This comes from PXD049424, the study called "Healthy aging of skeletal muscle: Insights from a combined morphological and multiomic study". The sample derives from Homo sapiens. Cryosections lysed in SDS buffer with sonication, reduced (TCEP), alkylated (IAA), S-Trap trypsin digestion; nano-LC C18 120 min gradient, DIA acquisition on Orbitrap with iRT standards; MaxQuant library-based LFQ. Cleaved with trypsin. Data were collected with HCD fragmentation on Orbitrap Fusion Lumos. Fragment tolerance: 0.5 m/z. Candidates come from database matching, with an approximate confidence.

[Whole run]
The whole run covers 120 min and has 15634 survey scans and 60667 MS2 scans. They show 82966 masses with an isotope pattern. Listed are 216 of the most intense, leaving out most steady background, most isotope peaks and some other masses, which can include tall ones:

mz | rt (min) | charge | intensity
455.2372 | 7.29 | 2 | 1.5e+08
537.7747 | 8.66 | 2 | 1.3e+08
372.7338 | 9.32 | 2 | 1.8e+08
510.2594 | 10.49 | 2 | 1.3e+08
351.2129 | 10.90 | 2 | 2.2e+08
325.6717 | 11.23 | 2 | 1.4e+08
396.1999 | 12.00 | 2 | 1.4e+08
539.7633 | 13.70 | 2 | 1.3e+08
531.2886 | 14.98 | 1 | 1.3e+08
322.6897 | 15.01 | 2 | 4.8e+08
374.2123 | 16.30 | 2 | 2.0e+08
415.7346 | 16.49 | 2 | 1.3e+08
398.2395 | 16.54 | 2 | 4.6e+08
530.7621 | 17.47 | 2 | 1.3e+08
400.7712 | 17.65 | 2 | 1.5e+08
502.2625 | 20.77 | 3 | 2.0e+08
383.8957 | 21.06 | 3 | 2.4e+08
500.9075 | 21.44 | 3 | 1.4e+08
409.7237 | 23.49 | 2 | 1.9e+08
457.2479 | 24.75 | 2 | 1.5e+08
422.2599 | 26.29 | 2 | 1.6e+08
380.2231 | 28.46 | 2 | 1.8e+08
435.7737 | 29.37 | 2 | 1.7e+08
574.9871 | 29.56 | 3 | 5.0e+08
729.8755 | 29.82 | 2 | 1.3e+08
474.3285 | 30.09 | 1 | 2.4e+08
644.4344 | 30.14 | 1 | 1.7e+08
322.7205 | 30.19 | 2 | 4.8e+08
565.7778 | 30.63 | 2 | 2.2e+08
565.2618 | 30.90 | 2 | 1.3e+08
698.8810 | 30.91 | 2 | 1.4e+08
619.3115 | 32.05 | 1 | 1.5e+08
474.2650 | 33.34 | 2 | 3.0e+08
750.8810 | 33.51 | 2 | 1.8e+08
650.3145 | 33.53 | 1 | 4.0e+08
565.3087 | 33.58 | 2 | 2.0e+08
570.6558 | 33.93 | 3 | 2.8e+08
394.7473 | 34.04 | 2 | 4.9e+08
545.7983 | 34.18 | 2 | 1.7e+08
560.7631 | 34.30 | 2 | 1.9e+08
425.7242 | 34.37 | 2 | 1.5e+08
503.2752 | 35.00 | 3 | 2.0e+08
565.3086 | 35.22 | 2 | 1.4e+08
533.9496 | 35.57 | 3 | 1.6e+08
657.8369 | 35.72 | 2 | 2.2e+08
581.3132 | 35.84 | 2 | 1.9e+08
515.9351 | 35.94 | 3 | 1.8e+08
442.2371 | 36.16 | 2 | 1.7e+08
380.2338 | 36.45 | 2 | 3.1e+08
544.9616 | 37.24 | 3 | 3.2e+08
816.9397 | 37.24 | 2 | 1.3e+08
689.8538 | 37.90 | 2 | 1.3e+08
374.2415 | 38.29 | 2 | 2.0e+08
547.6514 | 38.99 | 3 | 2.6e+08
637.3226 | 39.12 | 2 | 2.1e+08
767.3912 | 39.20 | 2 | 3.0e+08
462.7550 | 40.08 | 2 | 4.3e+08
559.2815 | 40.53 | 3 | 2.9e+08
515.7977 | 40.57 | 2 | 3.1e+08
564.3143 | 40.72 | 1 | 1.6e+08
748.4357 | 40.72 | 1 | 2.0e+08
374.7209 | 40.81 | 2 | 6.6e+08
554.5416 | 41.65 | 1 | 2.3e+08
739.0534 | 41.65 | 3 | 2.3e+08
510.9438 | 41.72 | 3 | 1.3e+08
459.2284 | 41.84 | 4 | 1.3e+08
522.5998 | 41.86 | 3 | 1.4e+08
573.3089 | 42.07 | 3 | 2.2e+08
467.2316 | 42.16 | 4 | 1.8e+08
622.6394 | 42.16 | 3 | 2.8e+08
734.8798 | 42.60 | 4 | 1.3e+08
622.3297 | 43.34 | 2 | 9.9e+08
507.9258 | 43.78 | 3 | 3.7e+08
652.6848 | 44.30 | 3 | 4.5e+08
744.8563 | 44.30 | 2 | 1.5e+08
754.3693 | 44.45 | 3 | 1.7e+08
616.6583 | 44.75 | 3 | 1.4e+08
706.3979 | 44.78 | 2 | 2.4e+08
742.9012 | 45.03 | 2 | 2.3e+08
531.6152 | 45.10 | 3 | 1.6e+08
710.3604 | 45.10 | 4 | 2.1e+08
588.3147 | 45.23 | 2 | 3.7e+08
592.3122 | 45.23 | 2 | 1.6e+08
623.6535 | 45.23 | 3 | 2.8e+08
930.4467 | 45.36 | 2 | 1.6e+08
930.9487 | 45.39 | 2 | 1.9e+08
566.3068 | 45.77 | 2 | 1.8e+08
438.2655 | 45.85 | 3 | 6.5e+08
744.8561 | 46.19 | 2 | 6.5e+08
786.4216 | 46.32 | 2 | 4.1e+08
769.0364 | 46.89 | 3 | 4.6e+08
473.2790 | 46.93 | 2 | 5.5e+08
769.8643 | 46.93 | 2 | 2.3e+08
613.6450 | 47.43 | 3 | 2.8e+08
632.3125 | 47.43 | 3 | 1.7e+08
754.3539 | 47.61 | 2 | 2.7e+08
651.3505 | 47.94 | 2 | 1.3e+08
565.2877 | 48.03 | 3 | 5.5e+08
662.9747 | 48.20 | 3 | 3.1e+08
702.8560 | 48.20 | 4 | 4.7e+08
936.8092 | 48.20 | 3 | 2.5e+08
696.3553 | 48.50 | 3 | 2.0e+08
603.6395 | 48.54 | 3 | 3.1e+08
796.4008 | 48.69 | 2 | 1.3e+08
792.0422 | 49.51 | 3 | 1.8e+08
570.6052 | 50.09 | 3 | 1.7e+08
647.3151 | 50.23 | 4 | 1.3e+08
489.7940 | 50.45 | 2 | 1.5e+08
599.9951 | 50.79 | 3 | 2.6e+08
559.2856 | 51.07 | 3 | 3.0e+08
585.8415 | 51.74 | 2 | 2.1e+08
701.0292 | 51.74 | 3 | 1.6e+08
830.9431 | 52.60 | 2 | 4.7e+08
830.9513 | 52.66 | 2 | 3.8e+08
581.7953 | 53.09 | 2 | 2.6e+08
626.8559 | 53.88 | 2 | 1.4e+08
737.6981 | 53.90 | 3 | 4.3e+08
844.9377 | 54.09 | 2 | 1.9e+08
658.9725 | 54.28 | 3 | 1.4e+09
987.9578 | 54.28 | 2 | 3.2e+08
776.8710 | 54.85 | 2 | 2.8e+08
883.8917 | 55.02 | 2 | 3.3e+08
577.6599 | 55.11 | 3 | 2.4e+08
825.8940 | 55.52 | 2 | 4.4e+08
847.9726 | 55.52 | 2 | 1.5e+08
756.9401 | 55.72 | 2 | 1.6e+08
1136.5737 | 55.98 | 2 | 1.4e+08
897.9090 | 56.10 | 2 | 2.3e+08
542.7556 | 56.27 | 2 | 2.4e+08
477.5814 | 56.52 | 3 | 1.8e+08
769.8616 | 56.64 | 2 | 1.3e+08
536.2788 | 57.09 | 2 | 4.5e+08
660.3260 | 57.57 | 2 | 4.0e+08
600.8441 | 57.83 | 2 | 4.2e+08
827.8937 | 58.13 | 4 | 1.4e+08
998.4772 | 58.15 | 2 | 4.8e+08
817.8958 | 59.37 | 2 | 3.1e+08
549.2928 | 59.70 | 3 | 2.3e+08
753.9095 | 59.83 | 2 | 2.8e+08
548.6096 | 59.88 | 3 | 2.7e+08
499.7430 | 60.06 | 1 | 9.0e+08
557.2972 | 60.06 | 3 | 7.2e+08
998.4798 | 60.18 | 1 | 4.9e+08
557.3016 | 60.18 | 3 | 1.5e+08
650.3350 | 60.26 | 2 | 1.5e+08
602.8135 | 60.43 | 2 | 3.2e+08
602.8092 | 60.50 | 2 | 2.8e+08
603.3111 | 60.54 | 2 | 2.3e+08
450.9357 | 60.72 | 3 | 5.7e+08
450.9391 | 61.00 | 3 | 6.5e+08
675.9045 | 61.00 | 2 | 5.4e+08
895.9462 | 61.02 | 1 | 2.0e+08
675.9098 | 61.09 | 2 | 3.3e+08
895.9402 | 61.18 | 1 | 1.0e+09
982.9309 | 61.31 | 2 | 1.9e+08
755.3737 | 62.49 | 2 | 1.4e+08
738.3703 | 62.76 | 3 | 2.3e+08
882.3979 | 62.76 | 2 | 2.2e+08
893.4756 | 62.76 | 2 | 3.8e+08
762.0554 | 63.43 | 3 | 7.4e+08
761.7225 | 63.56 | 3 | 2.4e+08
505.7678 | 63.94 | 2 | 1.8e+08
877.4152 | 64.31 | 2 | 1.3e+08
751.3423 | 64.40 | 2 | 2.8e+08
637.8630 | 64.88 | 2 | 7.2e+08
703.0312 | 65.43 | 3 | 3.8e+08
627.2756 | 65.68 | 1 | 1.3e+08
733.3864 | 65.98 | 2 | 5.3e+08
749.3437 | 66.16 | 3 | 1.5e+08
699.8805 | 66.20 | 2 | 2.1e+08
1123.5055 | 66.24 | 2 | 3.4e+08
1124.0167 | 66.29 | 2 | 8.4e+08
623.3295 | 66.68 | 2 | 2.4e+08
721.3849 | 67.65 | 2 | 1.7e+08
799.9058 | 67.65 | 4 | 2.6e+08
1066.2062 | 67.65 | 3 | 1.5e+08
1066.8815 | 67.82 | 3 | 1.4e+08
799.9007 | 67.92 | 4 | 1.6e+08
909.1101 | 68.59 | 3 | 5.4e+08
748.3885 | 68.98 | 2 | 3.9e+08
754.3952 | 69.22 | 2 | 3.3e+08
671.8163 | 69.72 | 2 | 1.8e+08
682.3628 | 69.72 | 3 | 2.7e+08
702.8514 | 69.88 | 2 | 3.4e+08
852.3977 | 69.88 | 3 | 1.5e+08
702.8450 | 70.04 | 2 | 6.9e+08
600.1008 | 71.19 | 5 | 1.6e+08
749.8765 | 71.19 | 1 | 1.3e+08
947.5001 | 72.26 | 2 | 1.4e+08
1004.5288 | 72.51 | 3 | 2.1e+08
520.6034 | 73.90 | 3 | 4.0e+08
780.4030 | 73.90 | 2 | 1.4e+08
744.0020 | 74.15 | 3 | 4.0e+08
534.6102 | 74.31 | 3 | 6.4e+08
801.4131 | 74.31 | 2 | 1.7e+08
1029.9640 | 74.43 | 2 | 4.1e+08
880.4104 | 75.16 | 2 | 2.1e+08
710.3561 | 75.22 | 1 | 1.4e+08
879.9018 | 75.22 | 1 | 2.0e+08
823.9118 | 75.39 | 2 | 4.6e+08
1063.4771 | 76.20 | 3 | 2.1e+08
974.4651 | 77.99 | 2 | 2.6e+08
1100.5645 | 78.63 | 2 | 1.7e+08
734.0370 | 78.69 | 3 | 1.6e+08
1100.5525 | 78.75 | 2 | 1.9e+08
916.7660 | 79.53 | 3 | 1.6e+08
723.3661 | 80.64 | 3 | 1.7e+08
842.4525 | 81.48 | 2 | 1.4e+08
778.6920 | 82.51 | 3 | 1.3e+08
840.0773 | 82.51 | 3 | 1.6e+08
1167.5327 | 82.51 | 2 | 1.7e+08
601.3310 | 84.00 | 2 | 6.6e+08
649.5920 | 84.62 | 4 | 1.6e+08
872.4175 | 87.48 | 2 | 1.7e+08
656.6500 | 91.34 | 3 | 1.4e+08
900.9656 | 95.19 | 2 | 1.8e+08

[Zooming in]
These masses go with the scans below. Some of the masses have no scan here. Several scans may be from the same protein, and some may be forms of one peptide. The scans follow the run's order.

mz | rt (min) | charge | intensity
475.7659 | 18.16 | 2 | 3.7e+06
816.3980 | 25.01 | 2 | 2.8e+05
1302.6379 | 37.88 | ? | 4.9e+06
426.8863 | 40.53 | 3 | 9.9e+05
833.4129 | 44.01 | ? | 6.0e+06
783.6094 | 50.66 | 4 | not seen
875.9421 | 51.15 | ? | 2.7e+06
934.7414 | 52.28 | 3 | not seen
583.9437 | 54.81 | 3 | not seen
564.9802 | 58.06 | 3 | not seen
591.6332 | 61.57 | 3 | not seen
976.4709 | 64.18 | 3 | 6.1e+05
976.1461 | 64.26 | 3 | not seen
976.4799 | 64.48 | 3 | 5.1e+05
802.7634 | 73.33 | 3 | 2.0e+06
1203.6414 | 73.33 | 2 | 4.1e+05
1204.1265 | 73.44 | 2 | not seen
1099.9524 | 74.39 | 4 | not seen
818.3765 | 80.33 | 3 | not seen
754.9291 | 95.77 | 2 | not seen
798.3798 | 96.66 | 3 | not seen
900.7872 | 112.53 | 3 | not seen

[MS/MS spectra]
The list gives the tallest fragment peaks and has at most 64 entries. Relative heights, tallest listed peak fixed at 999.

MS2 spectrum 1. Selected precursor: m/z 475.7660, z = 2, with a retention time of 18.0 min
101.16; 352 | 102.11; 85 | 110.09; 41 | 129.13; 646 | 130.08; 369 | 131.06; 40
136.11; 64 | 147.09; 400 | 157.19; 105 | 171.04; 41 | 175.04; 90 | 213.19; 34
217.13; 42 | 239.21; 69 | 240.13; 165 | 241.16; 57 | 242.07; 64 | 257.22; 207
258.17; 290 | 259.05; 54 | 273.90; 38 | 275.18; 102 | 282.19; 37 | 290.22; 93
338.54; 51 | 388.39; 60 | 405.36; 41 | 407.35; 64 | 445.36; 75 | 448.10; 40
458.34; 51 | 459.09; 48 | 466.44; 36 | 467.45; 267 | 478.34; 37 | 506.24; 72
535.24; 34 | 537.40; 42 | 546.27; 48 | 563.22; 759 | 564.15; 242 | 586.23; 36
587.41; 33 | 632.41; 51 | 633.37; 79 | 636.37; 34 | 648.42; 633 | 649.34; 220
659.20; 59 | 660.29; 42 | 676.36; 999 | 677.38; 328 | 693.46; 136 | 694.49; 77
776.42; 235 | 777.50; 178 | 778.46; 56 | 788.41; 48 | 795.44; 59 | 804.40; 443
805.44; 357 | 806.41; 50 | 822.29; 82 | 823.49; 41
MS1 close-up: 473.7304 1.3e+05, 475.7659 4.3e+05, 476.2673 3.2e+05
Fragment assignments:
147.09 → y1
275.18 → y2
388.39 → y3
445.36 → y4
506.24 → b4
563.22 → b5
676.36 → b6
804.40 → b7
257.22 → y2-H2O
258.17 → y2-NH3
546.27 → b5-NH3
129.13 → a1
535.24 → a5
776.42 → a7 or y7-H2O
564.15 → b5 13C
677.38 → b6 13C
Putative peptide: RFCVGLQK [high]
From: Creatine kinase M-type (CKM, P06732)

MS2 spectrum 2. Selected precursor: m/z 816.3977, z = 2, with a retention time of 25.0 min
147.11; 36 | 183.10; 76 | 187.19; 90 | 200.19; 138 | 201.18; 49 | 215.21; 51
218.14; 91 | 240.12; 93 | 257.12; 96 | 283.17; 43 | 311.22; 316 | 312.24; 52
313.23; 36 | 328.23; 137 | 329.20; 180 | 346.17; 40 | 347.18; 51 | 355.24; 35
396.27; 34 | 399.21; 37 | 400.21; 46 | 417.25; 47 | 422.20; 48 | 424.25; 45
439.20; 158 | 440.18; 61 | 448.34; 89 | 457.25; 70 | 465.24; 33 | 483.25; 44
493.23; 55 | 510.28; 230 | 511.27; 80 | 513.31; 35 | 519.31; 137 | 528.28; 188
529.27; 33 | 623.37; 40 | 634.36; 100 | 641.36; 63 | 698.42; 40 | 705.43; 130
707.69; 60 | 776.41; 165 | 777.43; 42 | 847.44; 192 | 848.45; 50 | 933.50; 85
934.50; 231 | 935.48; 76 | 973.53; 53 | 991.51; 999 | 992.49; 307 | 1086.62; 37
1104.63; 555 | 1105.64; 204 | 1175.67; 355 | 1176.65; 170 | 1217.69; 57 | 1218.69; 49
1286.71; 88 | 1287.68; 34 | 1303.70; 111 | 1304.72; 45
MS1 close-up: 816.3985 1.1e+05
Fragment assignments:
147.11 → y1
218.14 → y2
347.18 → y3
448.34 → y4
519.31 → y5
634.36 → y6
705.43 → y7
776.41 → y8
847.44 → y9
424.25 → y9^2+
934.50 → y10
991.51 → y11
1104.63 → y12
1175.67 → y13
1303.70 → y14
329.20 → b3
457.25 → b4
528.28 → b5
641.36 → b6
698.42 → b7
200.19 → y2-H2O
973.53 → y11-H2O
1086.62 → y12-H2O
1286.71 → y14-NH3
183.10 → b2-H2O
311.22 → b3-H2O
439.20 → b4-H2O
510.28 → b5-H2O
623.37 → b6-H2O
529.27 → b5 13C
777.43 → y8 13C
848.45 → y9 13C
935.48 → y10 13C
992.49 → y11 13C
1105.64 → y12 13C
1176.65 → y13 13C
1287.68 → y14-NH3 13C
1304.72 → y14 13C
Putative peptide: EAQQALGSAAADATEAK [high]
From: Laminin subunit gamma-1 (LAMC1, P11047)

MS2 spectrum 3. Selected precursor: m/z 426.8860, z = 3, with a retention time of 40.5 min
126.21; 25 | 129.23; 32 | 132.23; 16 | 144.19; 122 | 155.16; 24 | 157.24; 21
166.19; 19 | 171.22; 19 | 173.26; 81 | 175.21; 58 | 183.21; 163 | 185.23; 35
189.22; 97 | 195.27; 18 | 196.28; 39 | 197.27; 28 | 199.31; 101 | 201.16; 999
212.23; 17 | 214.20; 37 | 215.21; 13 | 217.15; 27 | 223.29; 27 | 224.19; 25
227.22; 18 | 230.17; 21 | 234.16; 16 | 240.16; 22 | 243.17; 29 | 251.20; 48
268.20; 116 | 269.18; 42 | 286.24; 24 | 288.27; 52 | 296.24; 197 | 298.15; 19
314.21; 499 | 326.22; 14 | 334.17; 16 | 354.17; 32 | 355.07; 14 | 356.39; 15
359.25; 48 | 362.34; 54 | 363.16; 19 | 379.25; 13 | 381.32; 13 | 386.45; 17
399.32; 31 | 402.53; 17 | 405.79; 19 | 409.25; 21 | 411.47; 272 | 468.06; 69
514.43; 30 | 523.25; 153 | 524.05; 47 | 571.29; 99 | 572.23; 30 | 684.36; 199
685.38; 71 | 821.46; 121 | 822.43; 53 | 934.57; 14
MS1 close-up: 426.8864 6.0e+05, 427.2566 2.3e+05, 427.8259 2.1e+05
Fragment assignments:
175.21 → y1
217.15 → b2
157.24 → y1-H2O
199.31 → b2-H2O
189.22 → a2
173.26 → y3^2+ or b4^2+
523.25 → y10-H2O^2+ or y10-NH3^2+
Putative peptide: DTAGQEKFGGLR [low]
From: GTP-binding nuclear protein Ran (RAN, P62826), if the peptide is right

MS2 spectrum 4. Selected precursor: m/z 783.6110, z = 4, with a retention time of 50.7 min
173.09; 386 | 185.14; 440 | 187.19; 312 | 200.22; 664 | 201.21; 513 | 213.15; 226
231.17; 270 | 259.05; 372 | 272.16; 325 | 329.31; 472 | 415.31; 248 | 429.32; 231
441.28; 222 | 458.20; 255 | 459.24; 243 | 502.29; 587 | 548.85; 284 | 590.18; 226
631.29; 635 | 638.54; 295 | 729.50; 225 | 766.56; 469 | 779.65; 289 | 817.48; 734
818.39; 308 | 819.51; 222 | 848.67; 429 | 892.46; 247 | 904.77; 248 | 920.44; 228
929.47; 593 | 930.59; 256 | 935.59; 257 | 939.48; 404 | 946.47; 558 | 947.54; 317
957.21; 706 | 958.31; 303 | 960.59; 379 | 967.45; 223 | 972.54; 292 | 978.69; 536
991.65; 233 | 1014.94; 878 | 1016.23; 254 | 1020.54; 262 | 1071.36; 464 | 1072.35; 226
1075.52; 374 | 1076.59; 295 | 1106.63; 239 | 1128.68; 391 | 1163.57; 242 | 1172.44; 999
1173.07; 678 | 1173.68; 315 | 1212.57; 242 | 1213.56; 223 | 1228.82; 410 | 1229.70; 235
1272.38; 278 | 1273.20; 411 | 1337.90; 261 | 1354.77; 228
Fragment assignments:
272.16 → y2
502.29 → y4
631.29 → y5
817.48 → y6
946.47 → y7
1075.52 → y8
1212.57 → y9
957.21 → y15^2+
638.54 → y15^3+
1014.94 → y16^2+
1071.36 → y17^2+
1128.68 → y18^2+
1172.44 → y19^2+
1228.82 → y20^2+
1272.38 → y21^2+
848.67 → y21^3+
1337.90 → y22^2+
892.46 → y22^3+
200.22 → b2
329.31 → b3
458.20 → b4
960.59 → b17^2+
729.50 → b19^3+
441.28 → b4-NH3
818.39 → y6 13C
947.54 → y7 13C
1213.56 → y9 13C
Putative peptide: AKEEMSLSDLN[+0.9840]SQDRVDHEEWEMVPR [medium] / AKEEMSLSDLNSQ[+0.9840]DRVDHEEWEMVPR [very low]
The fragments leave the site open.
From: Starch-binding domain-containing protein 1 (STBD1, O95210)

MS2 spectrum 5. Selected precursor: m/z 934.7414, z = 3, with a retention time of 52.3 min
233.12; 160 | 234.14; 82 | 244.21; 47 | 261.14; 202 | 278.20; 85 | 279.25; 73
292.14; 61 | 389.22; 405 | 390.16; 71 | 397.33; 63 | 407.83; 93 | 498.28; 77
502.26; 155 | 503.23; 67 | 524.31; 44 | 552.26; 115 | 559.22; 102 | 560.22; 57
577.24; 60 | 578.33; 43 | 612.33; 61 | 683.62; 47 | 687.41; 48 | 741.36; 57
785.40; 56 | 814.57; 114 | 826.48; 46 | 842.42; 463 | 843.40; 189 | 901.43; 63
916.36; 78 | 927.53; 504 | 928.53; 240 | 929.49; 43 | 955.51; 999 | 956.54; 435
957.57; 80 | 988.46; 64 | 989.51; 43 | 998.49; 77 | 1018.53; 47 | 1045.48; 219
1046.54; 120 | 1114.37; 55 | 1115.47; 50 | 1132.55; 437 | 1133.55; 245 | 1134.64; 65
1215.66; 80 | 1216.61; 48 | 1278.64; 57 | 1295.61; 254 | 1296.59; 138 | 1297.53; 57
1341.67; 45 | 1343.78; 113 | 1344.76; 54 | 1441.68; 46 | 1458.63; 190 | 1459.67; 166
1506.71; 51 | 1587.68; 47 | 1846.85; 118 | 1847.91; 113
Fragment assignments:
397.33 → y3
498.28 → y4
612.33 → y5
741.36 → y6
901.43 → y7
988.46 → y8
1045.48 → y9
1132.55 → y10
1295.61 → y11
1458.63 → y12
1846.85 → y15
502.26 → b4
559.22 → b5
842.42 → b7
955.51 → b8
1215.66 → b10
1343.78 → b11
1506.71 → b12
1278.64 → y11-NH3
1441.68 → y12-NH3
1341.67 → y22-H2O^2+
826.48 → b13-H2O^2+
927.53 → a8
503.23 → b4 13C
843.40 → b7 13C
956.54 → b8 13C
989.51 → y8 13C
1046.54 → y9 13C
1133.55 → y10 13C
1216.61 → b10 13C
1296.59 → y11 13C
1344.76 → b11 13C
1459.67 → y12 13C
1847.91 → y15 13C
Putative peptide: TREDGPWIPYQYYSGSC[+57.0215]ENTYSK via the M+1 peak [medium] / TREDGPWIPYQ[+0.9840]YYSGSC[+57.0215]ENTYSK [very low]
From: Laminin subunit gamma-1 (LAMC1, P11047)

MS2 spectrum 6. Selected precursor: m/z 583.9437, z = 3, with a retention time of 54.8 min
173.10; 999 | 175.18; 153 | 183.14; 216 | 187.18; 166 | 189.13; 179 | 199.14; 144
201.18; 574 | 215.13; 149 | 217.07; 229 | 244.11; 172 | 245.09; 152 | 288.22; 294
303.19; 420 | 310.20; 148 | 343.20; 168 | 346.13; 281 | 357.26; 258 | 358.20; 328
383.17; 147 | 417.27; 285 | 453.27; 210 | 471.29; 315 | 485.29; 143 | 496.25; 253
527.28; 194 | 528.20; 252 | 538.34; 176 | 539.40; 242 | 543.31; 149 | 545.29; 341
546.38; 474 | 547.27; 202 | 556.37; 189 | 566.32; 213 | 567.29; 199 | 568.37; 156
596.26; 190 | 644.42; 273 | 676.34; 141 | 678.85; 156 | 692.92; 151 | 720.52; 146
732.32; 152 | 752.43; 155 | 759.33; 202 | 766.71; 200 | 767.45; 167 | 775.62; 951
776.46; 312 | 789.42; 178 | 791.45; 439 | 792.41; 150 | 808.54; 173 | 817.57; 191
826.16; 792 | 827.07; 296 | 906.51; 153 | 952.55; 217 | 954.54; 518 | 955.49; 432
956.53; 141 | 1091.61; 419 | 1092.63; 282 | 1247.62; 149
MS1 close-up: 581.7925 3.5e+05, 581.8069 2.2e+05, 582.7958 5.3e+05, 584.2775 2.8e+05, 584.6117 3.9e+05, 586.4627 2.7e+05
Fragment assignments:
358.20 → y3
775.62 → y14^2+
201.18 → b2
417.27 → b4
545.29 → b6
906.51 → b9
183.14 → b2-H2O
527.28 → b6-H2O
173.10 → a2
244.11 → y2 or y4^2+
Putative peptide: LSESGAIM[+15.9949]TDLEENPK [fairly high]
From: Phosducin-like protein 3 (PDCL3, Q9H2J4)

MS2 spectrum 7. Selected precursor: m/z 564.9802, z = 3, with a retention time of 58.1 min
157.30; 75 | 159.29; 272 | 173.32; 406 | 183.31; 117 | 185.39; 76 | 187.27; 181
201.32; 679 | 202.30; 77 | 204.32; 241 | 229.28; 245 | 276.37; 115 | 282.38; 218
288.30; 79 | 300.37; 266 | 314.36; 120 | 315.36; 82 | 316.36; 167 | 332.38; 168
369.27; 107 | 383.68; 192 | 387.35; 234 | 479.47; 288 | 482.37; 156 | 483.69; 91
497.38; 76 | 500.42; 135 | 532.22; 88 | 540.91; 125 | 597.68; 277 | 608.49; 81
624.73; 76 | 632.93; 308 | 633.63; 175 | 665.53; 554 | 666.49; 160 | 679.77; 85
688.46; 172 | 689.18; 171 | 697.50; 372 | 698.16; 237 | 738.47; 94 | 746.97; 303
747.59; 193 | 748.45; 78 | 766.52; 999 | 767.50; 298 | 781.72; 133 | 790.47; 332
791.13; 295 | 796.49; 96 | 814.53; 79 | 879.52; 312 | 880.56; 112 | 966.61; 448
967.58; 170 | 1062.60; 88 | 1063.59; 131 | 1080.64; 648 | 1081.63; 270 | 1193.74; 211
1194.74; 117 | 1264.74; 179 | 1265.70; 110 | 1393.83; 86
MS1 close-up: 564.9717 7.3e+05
Fragment assignments:
204.32 → y2
332.38 → y3
479.47 → y4
608.49 → y5
665.53 → y6
766.52 → y7
879.52 → y8
966.61 → y9
1080.64 → y10
540.91 → y10^2+
1193.74 → y11
597.68 → y11^2+
1264.74 → y12
632.93 → y12^2+
1393.83 → y13
697.50 → y13^2+
746.97 → y14^2+
790.47 → y15^2+
201.32 → b2
300.37 → b3
500.42 → b5
814.53 → b8
187.27 → y2-NH3
314.36 → y3-H2O
624.73 → y12-NH3^2+
688.46 → y13-H2O^2+
781.72 → y15-H2O^2+
183.31 → b2-H2O
282.38 → b3-H2O
482.37 → b5-H2O
173.32 → a2
666.49 → y6 13C
767.50 → y7 13C
880.56 → y8 13C
967.58 → y9 13C
1081.63 → y10 13C
1194.74 → y11 13C
1265.70 → y12 13C
Putative peptide: LSVEALNSLTGEFKGK [high]
From: Creatine kinase M-type (CKM, P06732)

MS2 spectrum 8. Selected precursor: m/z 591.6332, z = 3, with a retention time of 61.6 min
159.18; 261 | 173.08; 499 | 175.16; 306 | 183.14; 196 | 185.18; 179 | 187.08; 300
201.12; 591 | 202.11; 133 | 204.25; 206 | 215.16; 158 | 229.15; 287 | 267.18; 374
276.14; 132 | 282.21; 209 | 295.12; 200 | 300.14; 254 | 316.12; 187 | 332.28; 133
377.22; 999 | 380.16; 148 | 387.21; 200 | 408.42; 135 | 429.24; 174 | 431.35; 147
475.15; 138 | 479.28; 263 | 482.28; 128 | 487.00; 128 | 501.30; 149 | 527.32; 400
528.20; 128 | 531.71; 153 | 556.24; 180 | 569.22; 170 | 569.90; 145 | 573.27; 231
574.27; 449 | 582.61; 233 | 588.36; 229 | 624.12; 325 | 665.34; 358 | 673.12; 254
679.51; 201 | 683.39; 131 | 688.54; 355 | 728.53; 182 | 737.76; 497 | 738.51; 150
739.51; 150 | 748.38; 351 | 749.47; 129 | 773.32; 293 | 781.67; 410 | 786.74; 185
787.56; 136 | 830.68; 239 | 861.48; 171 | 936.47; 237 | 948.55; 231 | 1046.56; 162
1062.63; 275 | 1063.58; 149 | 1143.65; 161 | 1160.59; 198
Relative to scan 7, the neutral mass is about 79.96 Da heavier. Shared peaks include that scan's b2, b3, y2, y3, y4 and y6. Moved by the same mass, divided by the ion's charge: scan 7's y9 to 1046.56, y10 to 1160.59, y12^2+ to 673.12, y13^2+ to 737.76, y14^2+ to 786.74.
Fragment assignments:
204.25 → y2
332.28 → y3
479.28 → y4
665.34 → y6
1046.56 → y9
1160.59 → y10
673.12 → y12^2+
737.76 → y13^2+
786.74 → y14^2+
830.68 → y15^2+
201.12 → b2
300.14 → b3
429.24 → b4
187.08 → y2-NH3
748.38 → y7-H3PO4
861.48 → y8-H3PO4
431.35 → y8-H3PO4^2+
948.55 → y9-H3PO4
1062.63 → y10-H3PO4
588.36 → y11-H3PO4^2+
624.12 → y12-H3PO4^2+
688.54 → y13-H3PO4^2+
781.67 → y15-H3PO4^2+
183.14 → b2-H2O
282.21 → b3-H2O
482.28 → b5-H2O
574.27 → b11-H2O^2+
173.08 → a2
749.47 → y7-H3PO4 13C
1063.58 → y10-H3PO4 13C
Putative peptide: LSVEALNSLT[+79.9663]GEFKGK [fairly high] / LSVEALNS[+79.9663]LTGEFKGK [very low]
The fragments leave the site open.
From: Creatine kinase M-type (CKM, P06732)

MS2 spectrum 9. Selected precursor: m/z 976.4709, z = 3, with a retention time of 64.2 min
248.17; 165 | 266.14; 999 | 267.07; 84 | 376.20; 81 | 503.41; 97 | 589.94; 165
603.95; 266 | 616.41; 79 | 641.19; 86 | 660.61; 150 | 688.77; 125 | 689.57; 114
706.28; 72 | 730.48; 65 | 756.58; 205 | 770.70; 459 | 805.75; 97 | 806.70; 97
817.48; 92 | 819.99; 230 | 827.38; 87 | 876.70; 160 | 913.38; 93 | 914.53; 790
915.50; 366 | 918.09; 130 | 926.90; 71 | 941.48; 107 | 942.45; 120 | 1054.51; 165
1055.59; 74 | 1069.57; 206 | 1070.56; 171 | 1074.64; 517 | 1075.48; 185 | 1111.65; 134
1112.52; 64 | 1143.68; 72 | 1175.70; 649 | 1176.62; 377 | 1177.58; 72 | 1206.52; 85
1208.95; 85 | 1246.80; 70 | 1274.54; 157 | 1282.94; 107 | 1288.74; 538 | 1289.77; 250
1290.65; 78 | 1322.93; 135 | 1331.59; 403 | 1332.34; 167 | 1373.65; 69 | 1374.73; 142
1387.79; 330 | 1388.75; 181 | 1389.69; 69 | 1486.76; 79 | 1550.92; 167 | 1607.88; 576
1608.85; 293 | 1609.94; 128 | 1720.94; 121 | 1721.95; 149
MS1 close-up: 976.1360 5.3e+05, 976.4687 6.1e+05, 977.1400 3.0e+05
Fragment assignments:
503.41 → y5
616.41 → y6
730.48 → y7
817.48 → y8
914.53 → y9
1074.64 → y10
1175.70 → y11
1288.74 → y12
1387.79 → y13
1550.92 → y14
1607.88 → y15
1720.94 → y16
1143.68 → y20^2+
1331.59 → y23^2+
266.14 → b3
827.38 → b7
941.48 → b8
1069.57 → b9
1206.52 → b10
603.95 → b10^2+
660.61 → b11^2+
688.77 → b12^2+
770.70 → b13^2+
819.99 → b14^2+
876.70 → b15^2+
926.90 → b16^2+
248.17 → b3-H2O
918.09 → b16-H2O^2+ or b25^3+
1282.94 → y22^2+ or b23-H2O^2+
915.50 → y9 13C
1070.56 → b9 13C
1075.48 → y10 13C
1176.62 → y11 13C
1289.77 → y12 13C
1388.75 → y13 13C
1608.85 → y15 13C
1721.95 → y16 13C
Putative peptide: AGHPFMWNQHLGYVLTC[+57.0215]PSNLGTGLR via the M+1 peak [medium] / AGHPFMWN[+0.9840]QHLGYVLTC[+57.0215]PSNLGTGLR [very low] / AGHPFMWNQHLGYVLTC[+57.0215]PSN[+0.9840]LGTGLR [very low]
From: Creatine kinase M-type (CKM, P06732), if the peptide is right

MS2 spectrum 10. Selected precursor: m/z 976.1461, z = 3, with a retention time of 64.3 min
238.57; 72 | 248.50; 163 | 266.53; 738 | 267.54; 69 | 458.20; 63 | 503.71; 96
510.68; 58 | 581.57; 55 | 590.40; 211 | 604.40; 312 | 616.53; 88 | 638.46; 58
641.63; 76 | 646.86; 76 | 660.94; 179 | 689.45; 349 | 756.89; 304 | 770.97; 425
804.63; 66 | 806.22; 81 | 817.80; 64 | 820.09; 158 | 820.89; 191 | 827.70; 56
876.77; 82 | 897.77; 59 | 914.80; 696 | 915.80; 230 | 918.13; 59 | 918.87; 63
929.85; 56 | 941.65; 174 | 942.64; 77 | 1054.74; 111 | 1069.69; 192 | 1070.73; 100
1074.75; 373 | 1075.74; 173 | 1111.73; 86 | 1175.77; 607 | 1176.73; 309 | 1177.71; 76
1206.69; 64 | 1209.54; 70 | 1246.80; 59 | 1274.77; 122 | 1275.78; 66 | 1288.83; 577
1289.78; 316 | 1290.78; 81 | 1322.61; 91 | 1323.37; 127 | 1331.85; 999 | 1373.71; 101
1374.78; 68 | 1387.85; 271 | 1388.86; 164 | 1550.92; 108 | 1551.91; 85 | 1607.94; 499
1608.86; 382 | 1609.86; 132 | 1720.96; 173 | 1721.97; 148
Fragment assignments:
503.71 → y5
616.53 → y6
817.80 → y8
914.80 → y9
458.20 → y9^2+
1074.75 → y10
1175.77 → y11
1288.83 → y12
1387.85 → y13
1550.92 → y14
1607.94 → y15
804.63 → y15^2+
1720.96 → y16
929.85 → y17^2+
1209.54 → y21^2+
266.53 → b3
641.63 → b6
827.70 → b7
941.65 → b8
1069.69 → b9
1206.69 → b10
820.09 → b14^2+
876.77 → b15^2+
897.77 → y9-NH3
1322.61 → y23-H2O^2+
918.13 → b16-H2O^2+
915.80 → y9 13C
942.64 → b8 13C
1070.73 → b9 13C
1075.74 → y10 13C
1176.73 → y11 13C
1289.78 → y12 13C
1388.86 → y13 13C
1551.91 → y14 13C
1608.86 → y15 13C
1721.97 → y16 13C
Putative peptide: AGHPFMWNQHLGYVLTC[+57.0215]PSNLGTGLR [high]
From: Creatine kinase M-type (CKM, P06732)

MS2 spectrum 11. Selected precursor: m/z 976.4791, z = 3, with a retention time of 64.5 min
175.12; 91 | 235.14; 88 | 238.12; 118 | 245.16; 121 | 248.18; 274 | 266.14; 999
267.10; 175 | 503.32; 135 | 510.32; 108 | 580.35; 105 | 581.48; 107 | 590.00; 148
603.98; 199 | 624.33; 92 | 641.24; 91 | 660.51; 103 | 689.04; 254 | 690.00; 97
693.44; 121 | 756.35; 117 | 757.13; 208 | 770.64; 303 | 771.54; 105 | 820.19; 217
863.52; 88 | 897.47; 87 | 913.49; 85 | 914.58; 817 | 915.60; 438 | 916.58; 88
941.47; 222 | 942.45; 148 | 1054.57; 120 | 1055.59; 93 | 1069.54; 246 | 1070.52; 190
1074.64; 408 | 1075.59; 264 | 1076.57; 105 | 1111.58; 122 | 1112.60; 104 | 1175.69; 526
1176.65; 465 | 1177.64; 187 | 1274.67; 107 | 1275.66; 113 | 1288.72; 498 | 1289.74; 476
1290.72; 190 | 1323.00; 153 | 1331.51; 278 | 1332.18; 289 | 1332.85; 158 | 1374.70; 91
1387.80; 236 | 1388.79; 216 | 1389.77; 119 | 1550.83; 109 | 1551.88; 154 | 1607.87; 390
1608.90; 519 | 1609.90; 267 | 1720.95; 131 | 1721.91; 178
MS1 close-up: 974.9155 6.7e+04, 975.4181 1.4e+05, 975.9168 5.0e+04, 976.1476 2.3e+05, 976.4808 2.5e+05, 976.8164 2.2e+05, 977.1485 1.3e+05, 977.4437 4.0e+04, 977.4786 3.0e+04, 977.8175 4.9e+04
Fragment assignments:
175.12 → y1
503.32 → y5
914.58 → y9
1074.64 → y10
1175.69 → y11
1288.72 → y12
1387.80 → y13
1550.83 → y14
1607.87 → y15
1720.95 → y16
1331.51 → y23^2+
266.14 → b3
510.32 → b5
641.24 → b6
941.47 → b8
1069.54 → b9
603.98 → b10^2+
660.51 → b11^2+
689.04 → b12^2+
770.64 → b13^2+
820.19 → b14^2+
897.47 → y9-NH3
248.18 → b3-H2O
238.12 → a3
913.49 → a8
915.60 → y9 13C
942.45 → b8 13C
1070.52 → b9 13C
1075.59 → y10 13C
1176.65 → y11 13C
1289.74 → y12 13C
1388.79 → y13 13C
Putative peptide: AGHPFMWNQHLGYVLTC[+57.0215]PSNLGTGLR via the M+1 peak [medium] / AGHPFMWN[+0.9840]QHLGYVLTC[+57.0215]PSNLGTGLR [very low]
From: Creatine kinase M-type (CKM, P06732)

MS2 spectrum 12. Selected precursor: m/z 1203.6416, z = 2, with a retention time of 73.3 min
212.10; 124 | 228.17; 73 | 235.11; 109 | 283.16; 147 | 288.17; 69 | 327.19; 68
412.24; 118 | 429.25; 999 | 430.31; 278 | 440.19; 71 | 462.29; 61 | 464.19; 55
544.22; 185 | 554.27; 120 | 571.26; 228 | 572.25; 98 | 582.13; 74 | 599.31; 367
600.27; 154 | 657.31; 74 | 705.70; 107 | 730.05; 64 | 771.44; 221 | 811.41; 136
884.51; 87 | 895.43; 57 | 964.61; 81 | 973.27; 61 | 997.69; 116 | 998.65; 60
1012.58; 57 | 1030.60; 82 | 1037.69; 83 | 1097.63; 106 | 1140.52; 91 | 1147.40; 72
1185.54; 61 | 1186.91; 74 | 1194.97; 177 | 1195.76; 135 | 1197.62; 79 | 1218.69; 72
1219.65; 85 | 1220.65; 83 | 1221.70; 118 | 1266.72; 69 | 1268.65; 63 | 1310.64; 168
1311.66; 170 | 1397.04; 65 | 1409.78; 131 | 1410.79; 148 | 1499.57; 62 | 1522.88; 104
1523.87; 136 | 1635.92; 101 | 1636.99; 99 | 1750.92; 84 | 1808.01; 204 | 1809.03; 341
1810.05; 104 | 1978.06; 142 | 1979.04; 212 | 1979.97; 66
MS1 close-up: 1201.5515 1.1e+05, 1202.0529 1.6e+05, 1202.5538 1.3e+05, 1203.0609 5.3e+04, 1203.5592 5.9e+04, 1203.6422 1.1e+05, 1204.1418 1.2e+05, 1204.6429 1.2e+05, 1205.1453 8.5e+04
Fragment assignments:
429.25 → y4
544.22 → y5
657.31 → y6
771.44 → y7
884.51 → y8
997.69 → y9
1266.72 → y12
1808.01 → y17
973.27 → y18^2+
235.11 → b2
462.29 → b4
599.31 → b5
811.41 → b7
1140.52 → b10
1197.62 → b11
1310.64 → b12
1409.78 → b13
1522.88 → b14
1635.92 → b15
1978.06 → b18
412.24 → y4-NH3
895.43 → b8-NH3
571.26 → a5
1194.97 → precursor-H2O^2+
430.31 → y4 13C
600.27 → b5 13C
998.65 → y9 13C
1311.66 → b12 13C
1636.99 → b15 13C
1979.04 → b18 13C
Putative peptide: YALNHPDTVEGLVLINIDPNAK [high]
From: Protein NDRG2 (NDRG2, Q9UN36)

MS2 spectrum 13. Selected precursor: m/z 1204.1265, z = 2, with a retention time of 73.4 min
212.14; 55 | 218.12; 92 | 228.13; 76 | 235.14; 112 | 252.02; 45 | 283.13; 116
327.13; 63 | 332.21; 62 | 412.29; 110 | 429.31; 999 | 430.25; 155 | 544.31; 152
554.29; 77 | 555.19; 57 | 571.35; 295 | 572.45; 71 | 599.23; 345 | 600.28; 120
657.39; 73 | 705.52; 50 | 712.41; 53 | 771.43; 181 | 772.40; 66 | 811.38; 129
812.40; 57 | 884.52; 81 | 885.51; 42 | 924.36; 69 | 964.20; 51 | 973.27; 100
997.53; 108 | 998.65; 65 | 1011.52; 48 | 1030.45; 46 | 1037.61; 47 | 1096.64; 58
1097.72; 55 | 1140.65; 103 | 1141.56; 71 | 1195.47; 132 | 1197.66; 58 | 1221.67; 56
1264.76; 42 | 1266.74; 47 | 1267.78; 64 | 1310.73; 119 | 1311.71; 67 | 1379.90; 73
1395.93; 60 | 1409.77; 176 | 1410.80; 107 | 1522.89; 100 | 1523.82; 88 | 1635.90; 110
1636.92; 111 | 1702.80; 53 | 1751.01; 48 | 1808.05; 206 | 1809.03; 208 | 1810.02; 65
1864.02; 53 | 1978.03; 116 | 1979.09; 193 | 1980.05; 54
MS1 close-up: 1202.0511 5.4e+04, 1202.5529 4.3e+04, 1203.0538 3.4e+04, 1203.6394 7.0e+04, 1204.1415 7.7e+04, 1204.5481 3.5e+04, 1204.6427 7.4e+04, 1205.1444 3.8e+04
Against scan 12, this peptide measures about 0.97 Da heavier. Shared peaks include that scan's b11, b12, b13, b14, b15, y4, y5 and y6.
Fragment assignments:
218.12 → y2
332.21 → y3
429.31 → y4
544.31 → y5
657.39 → y6
772.40 → y7
885.51 → y8
998.65 → y9
1097.72 → y10
1267.78 → y12
1809.03 → y17
235.14 → b2
599.23 → b5
811.38 → b7
1011.52 → b9
1140.65 → b10
1197.66 → b11
1310.73 → b12
1409.77 → b13
705.52 → b13^2+
1522.89 → b14
1635.90 → b15
1751.01 → b16
1864.02 → b17
1979.09 → b18
412.29 → y4-NH3
1379.90 → y13-NH3
571.35 → a5
884.52 → a8
1195.47 → precursor-H2O^2+
430.25 → y4 13C
600.28 → b5 13C
812.40 → b7 13C
1141.56 → b10 13C
1311.71 → b12 13C
1410.80 → b13 13C
1523.82 → b14 13C
1636.92 → b15 13C
1810.02 → y17 13C
1980.05 → b18 13C
Putative peptide: YALNHPDTVEGLVLIN[+0.9840]IDPNAK [low] / YALN[+0.9840]HPDTVEGLVLINIDPNAK [very low]
The fragments leave the site open.
From: Protein NDRG2 (NDRG2, Q9UN36), if the peptide is right

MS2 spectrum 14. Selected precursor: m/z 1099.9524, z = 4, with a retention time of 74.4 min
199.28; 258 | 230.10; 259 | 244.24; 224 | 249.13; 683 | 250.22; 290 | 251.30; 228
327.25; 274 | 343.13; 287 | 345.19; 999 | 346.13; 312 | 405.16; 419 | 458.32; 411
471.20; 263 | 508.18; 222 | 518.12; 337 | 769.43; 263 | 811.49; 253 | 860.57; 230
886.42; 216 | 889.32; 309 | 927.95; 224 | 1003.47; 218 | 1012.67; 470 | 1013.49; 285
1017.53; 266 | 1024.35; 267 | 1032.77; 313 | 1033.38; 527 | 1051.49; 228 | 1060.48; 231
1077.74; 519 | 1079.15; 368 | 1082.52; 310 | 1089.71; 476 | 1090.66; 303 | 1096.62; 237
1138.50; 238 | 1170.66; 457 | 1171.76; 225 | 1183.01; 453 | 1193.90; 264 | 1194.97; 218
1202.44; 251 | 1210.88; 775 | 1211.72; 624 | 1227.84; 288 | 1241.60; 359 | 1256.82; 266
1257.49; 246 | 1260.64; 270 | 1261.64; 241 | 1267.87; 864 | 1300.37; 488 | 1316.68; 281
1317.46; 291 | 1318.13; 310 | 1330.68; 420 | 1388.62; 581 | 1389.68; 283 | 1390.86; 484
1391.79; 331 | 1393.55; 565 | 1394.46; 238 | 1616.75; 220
Fragment assignments:
345.19 → y3
458.32 → y4
889.32 → y7
1012.67 → y17^2+
1077.74 → y18^2+
1227.84 → y20^2+
1256.82 → y21^2+
1300.37 → y22^2+
886.42 → b7
1393.55 → b11
327.25 → y3-H2O
1260.64 → b10-H2O
249.13 → a2
230.10 → y2-H2O or y4^2+
1261.64 → b10-H2O 13C
1394.46 → b11 13C
Putative peptide: LYSEDYDDNYDYLESGNWMN[+0.9840]DYDSTSHDVHMYLPTK [low] / LYSEDYDDNYDYLESGN[+0.9840]WMNDYDSTSHDVHMYLPTK [very low]
The fragments leave the site open.
From: a variant or close relative of Phosphorylase b kinase regulatory subunit alpha, skeletal muscle isoform (PHKA1, P46020), if the peptide is right

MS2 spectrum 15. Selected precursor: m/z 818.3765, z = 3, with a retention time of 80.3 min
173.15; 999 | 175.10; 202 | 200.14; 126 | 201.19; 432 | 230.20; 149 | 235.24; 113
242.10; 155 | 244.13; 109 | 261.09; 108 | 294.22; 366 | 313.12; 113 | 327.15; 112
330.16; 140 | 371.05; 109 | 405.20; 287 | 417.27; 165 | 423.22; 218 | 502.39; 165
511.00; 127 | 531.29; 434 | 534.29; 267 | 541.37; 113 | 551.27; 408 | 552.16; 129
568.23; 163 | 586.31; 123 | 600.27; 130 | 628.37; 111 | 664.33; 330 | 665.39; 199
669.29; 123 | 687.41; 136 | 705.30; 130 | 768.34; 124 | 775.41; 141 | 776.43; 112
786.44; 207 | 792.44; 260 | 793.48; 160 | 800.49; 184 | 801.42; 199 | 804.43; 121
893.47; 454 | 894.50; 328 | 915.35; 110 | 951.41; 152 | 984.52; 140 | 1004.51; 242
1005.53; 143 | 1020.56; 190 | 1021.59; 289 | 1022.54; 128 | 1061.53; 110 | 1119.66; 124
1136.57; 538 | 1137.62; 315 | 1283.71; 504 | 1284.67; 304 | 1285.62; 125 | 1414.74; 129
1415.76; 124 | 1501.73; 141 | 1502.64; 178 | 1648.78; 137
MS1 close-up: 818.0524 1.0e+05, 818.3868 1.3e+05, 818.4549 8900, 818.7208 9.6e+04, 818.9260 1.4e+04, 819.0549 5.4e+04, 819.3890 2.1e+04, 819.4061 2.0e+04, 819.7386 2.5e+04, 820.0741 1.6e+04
Fragment assignments: no assignments
Putative peptide: no reliable match

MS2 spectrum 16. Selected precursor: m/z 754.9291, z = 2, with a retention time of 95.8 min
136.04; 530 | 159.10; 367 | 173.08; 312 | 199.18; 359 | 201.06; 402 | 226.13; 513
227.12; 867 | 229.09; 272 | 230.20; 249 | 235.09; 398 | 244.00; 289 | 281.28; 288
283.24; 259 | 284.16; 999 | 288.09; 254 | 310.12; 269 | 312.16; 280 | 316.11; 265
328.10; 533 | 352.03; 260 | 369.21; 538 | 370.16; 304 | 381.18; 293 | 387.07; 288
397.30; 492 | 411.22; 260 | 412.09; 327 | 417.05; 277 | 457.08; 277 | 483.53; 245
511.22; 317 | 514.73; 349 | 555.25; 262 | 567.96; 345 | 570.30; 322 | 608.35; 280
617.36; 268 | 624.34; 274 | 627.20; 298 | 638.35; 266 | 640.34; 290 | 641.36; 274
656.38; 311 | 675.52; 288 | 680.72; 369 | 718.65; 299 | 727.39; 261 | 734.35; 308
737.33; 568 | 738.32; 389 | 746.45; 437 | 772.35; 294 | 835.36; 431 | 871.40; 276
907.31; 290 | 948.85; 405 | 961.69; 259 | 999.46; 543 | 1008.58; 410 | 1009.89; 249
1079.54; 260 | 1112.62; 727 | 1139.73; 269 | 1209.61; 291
Fragment assignments:
227.12 → y2
570.30 → y5
641.36 → y6
772.35 → y7
871.40 → y8
999.46 → y9
1112.62 → y10
284.16 → b3
397.30 → b4
638.35 → b6
624.34 → y6-NH3
Putative peptide: IGLIIQVMATELAH [high]
From: Phosphorylase b kinase regulatory subunit alpha, skeletal muscle isoform (PHKA1, P46020)

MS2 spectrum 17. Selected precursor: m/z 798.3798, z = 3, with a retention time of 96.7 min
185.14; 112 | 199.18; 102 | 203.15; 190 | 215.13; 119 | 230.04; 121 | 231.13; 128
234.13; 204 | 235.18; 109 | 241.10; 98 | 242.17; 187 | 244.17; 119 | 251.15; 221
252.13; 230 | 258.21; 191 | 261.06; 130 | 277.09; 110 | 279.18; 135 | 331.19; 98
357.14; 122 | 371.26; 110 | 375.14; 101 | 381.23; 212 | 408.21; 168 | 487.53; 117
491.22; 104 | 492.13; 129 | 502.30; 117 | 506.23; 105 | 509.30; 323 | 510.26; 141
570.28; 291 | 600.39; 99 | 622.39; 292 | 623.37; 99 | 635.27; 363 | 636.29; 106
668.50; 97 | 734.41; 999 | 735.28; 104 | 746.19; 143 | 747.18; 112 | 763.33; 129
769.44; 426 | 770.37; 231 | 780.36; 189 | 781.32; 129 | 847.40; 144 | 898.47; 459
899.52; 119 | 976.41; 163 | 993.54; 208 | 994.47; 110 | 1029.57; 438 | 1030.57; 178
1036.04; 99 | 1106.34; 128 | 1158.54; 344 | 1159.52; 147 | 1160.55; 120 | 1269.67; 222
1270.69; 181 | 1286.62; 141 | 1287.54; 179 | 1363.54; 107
Fragment assignments:
234.13 → y2
381.23 → y3
509.30 → y4
622.39 → y5
769.44 → y6
898.47 → y7
1029.57 → y8
1158.54 → y9
1286.62 → y10
279.18 → b2
408.21 → b3
635.27 → b5
763.33 → b6
1363.54 → b11
847.40 → b7-NH3
976.41 → b8-NH3
251.15 → a2
510.26 → y4 13C
623.37 → y5 13C
636.29 → b5 13C
770.37 → y6 13C
899.52 → y7 13C
1030.57 → y8 13C
1159.52 → y9 13C
Putative peptide: FMENLQTEIQEMEFLQFSK via the M+1 peak [fairly high]
From: Calcium uptake protein 2, mitochondrial (MICU2, Q8IYU8)

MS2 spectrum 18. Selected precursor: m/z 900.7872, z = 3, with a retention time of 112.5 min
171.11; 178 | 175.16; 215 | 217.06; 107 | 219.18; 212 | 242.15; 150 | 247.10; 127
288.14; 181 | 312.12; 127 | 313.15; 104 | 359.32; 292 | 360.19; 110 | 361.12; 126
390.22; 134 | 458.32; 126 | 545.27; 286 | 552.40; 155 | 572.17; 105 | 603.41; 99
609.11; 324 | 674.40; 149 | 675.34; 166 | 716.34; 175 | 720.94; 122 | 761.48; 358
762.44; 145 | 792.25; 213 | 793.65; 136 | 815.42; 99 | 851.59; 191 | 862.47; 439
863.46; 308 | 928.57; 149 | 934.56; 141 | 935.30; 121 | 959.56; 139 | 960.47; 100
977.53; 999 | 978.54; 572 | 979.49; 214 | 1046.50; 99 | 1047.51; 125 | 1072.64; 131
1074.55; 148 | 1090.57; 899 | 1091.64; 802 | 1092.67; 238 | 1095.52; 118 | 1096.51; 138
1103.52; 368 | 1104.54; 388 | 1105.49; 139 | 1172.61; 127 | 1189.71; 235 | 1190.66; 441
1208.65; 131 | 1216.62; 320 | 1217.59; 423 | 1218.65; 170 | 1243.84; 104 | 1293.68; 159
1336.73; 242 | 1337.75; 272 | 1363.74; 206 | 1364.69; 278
Fragment assignments:
175.16 → y1
288.14 → y2
359.32 → y3
458.32 → y4
545.27 → y5
674.40 → y6
761.48 → y7
862.47 → y8
977.53 → y9
1090.57 → y10
1189.71 → y11
1336.73 → y12
171.11 → b2
242.15 → b3
792.25 → b7
1103.52 → b10
1216.62 → b11
1363.74 → b12
959.56 → y9-H2O
1072.64 → y10-H2O
1172.61 → y11-NH3
762.44 → y7 13C
863.46 → y8 13C
960.47 → y9-H2O 13C
978.54 → y9 13C
Putative peptide: AVAFQDC[+57.0215]PVDLFFVLDTSESVALR via the M+1 peak [fairly high]
From: Collagen alpha-1(VI) chain (COL6A1, P12109)

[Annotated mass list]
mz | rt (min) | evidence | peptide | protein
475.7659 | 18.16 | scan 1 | RFCVGLQK | CKM
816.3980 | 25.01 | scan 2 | EAQQALGSAAADATEAK | LAMC1
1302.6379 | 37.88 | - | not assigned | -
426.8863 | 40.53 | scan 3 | DTAGQEKFGGLR (only a guess) | RAN, if the peptide is right
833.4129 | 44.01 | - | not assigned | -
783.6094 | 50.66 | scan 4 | AKEEMSLSDLN[+0.9840]SQDRVDHEEWEMVPR (site uncertain) | STBD1
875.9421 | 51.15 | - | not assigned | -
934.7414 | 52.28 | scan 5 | TREDGPWIPYQYYSGSC[+57.0215]ENTYSK via the M+1 peak (modification uncertain) | LAMC1
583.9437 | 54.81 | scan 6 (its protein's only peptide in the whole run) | LSESGAIM[+15.9949]TDLEENPK | PDCL3 (rests on one peptide)
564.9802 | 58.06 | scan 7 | LSVEALNSLTGEFKGK | CKM
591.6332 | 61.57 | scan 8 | LSVEALNSLT[+79.9663]GEFKGK (site uncertain) | CKM
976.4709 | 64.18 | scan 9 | AGHPFMWNQHLGYVLTC[+57.0215]PSNLGTGLR via the M+1 peak (uncertain) | CKM, if the peptide is right
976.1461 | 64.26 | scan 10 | AGHPFMWNQHLGYVLTC[+57.0215]PSNLGTGLR | CKM
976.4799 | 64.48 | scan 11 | AGHPFMWNQHLGYVLTC[+57.0215]PSNLGTGLR via the M+1 peak (modification uncertain) | CKM
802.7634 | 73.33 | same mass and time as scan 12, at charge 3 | YALNHPDTVEGLVLINIDPNAK | NDRG2
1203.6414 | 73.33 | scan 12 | YALNHPDTVEGLVLINIDPNAK | NDRG2
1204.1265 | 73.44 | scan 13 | YALNHPDTVEGLVLIN[+0.9840]IDPNAK (uncertain) | NDRG2, if the peptide is right
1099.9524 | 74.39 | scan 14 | LYSEDYDDNYDYLESGNWMN[+0.9840]DYDSTSHDVHMYLPTK (only a guess) | a variant or close relative of PHKA1, if the peptide is right
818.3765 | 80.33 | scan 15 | not assigned | -
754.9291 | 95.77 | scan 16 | IGLIIQVMATELAH | PHKA1
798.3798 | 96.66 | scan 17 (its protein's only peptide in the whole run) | FMENLQTEIQEMEFLQFSK via the M+1 peak | MICU2 (rests on one peptide)
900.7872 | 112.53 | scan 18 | AVAFQDC[+57.0215]PVDLFFVLDTSESVALR via the M+1 peak | COL6A1

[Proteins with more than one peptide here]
- Scans 1, 7, 8, 10 and 11: 3 peptides of Creatine kinase M-type (CKM, P06732). These scans cover residues 157-172, 252-259 and 267-292 of its 381 residues. Scan 9 may belong here too.
- Scans 2 and 5: 2 peptides of Laminin subunit gamma-1 (LAMC1, P11047). These scans cover residues 166-188 and 1407-1423 of its 1609 residues.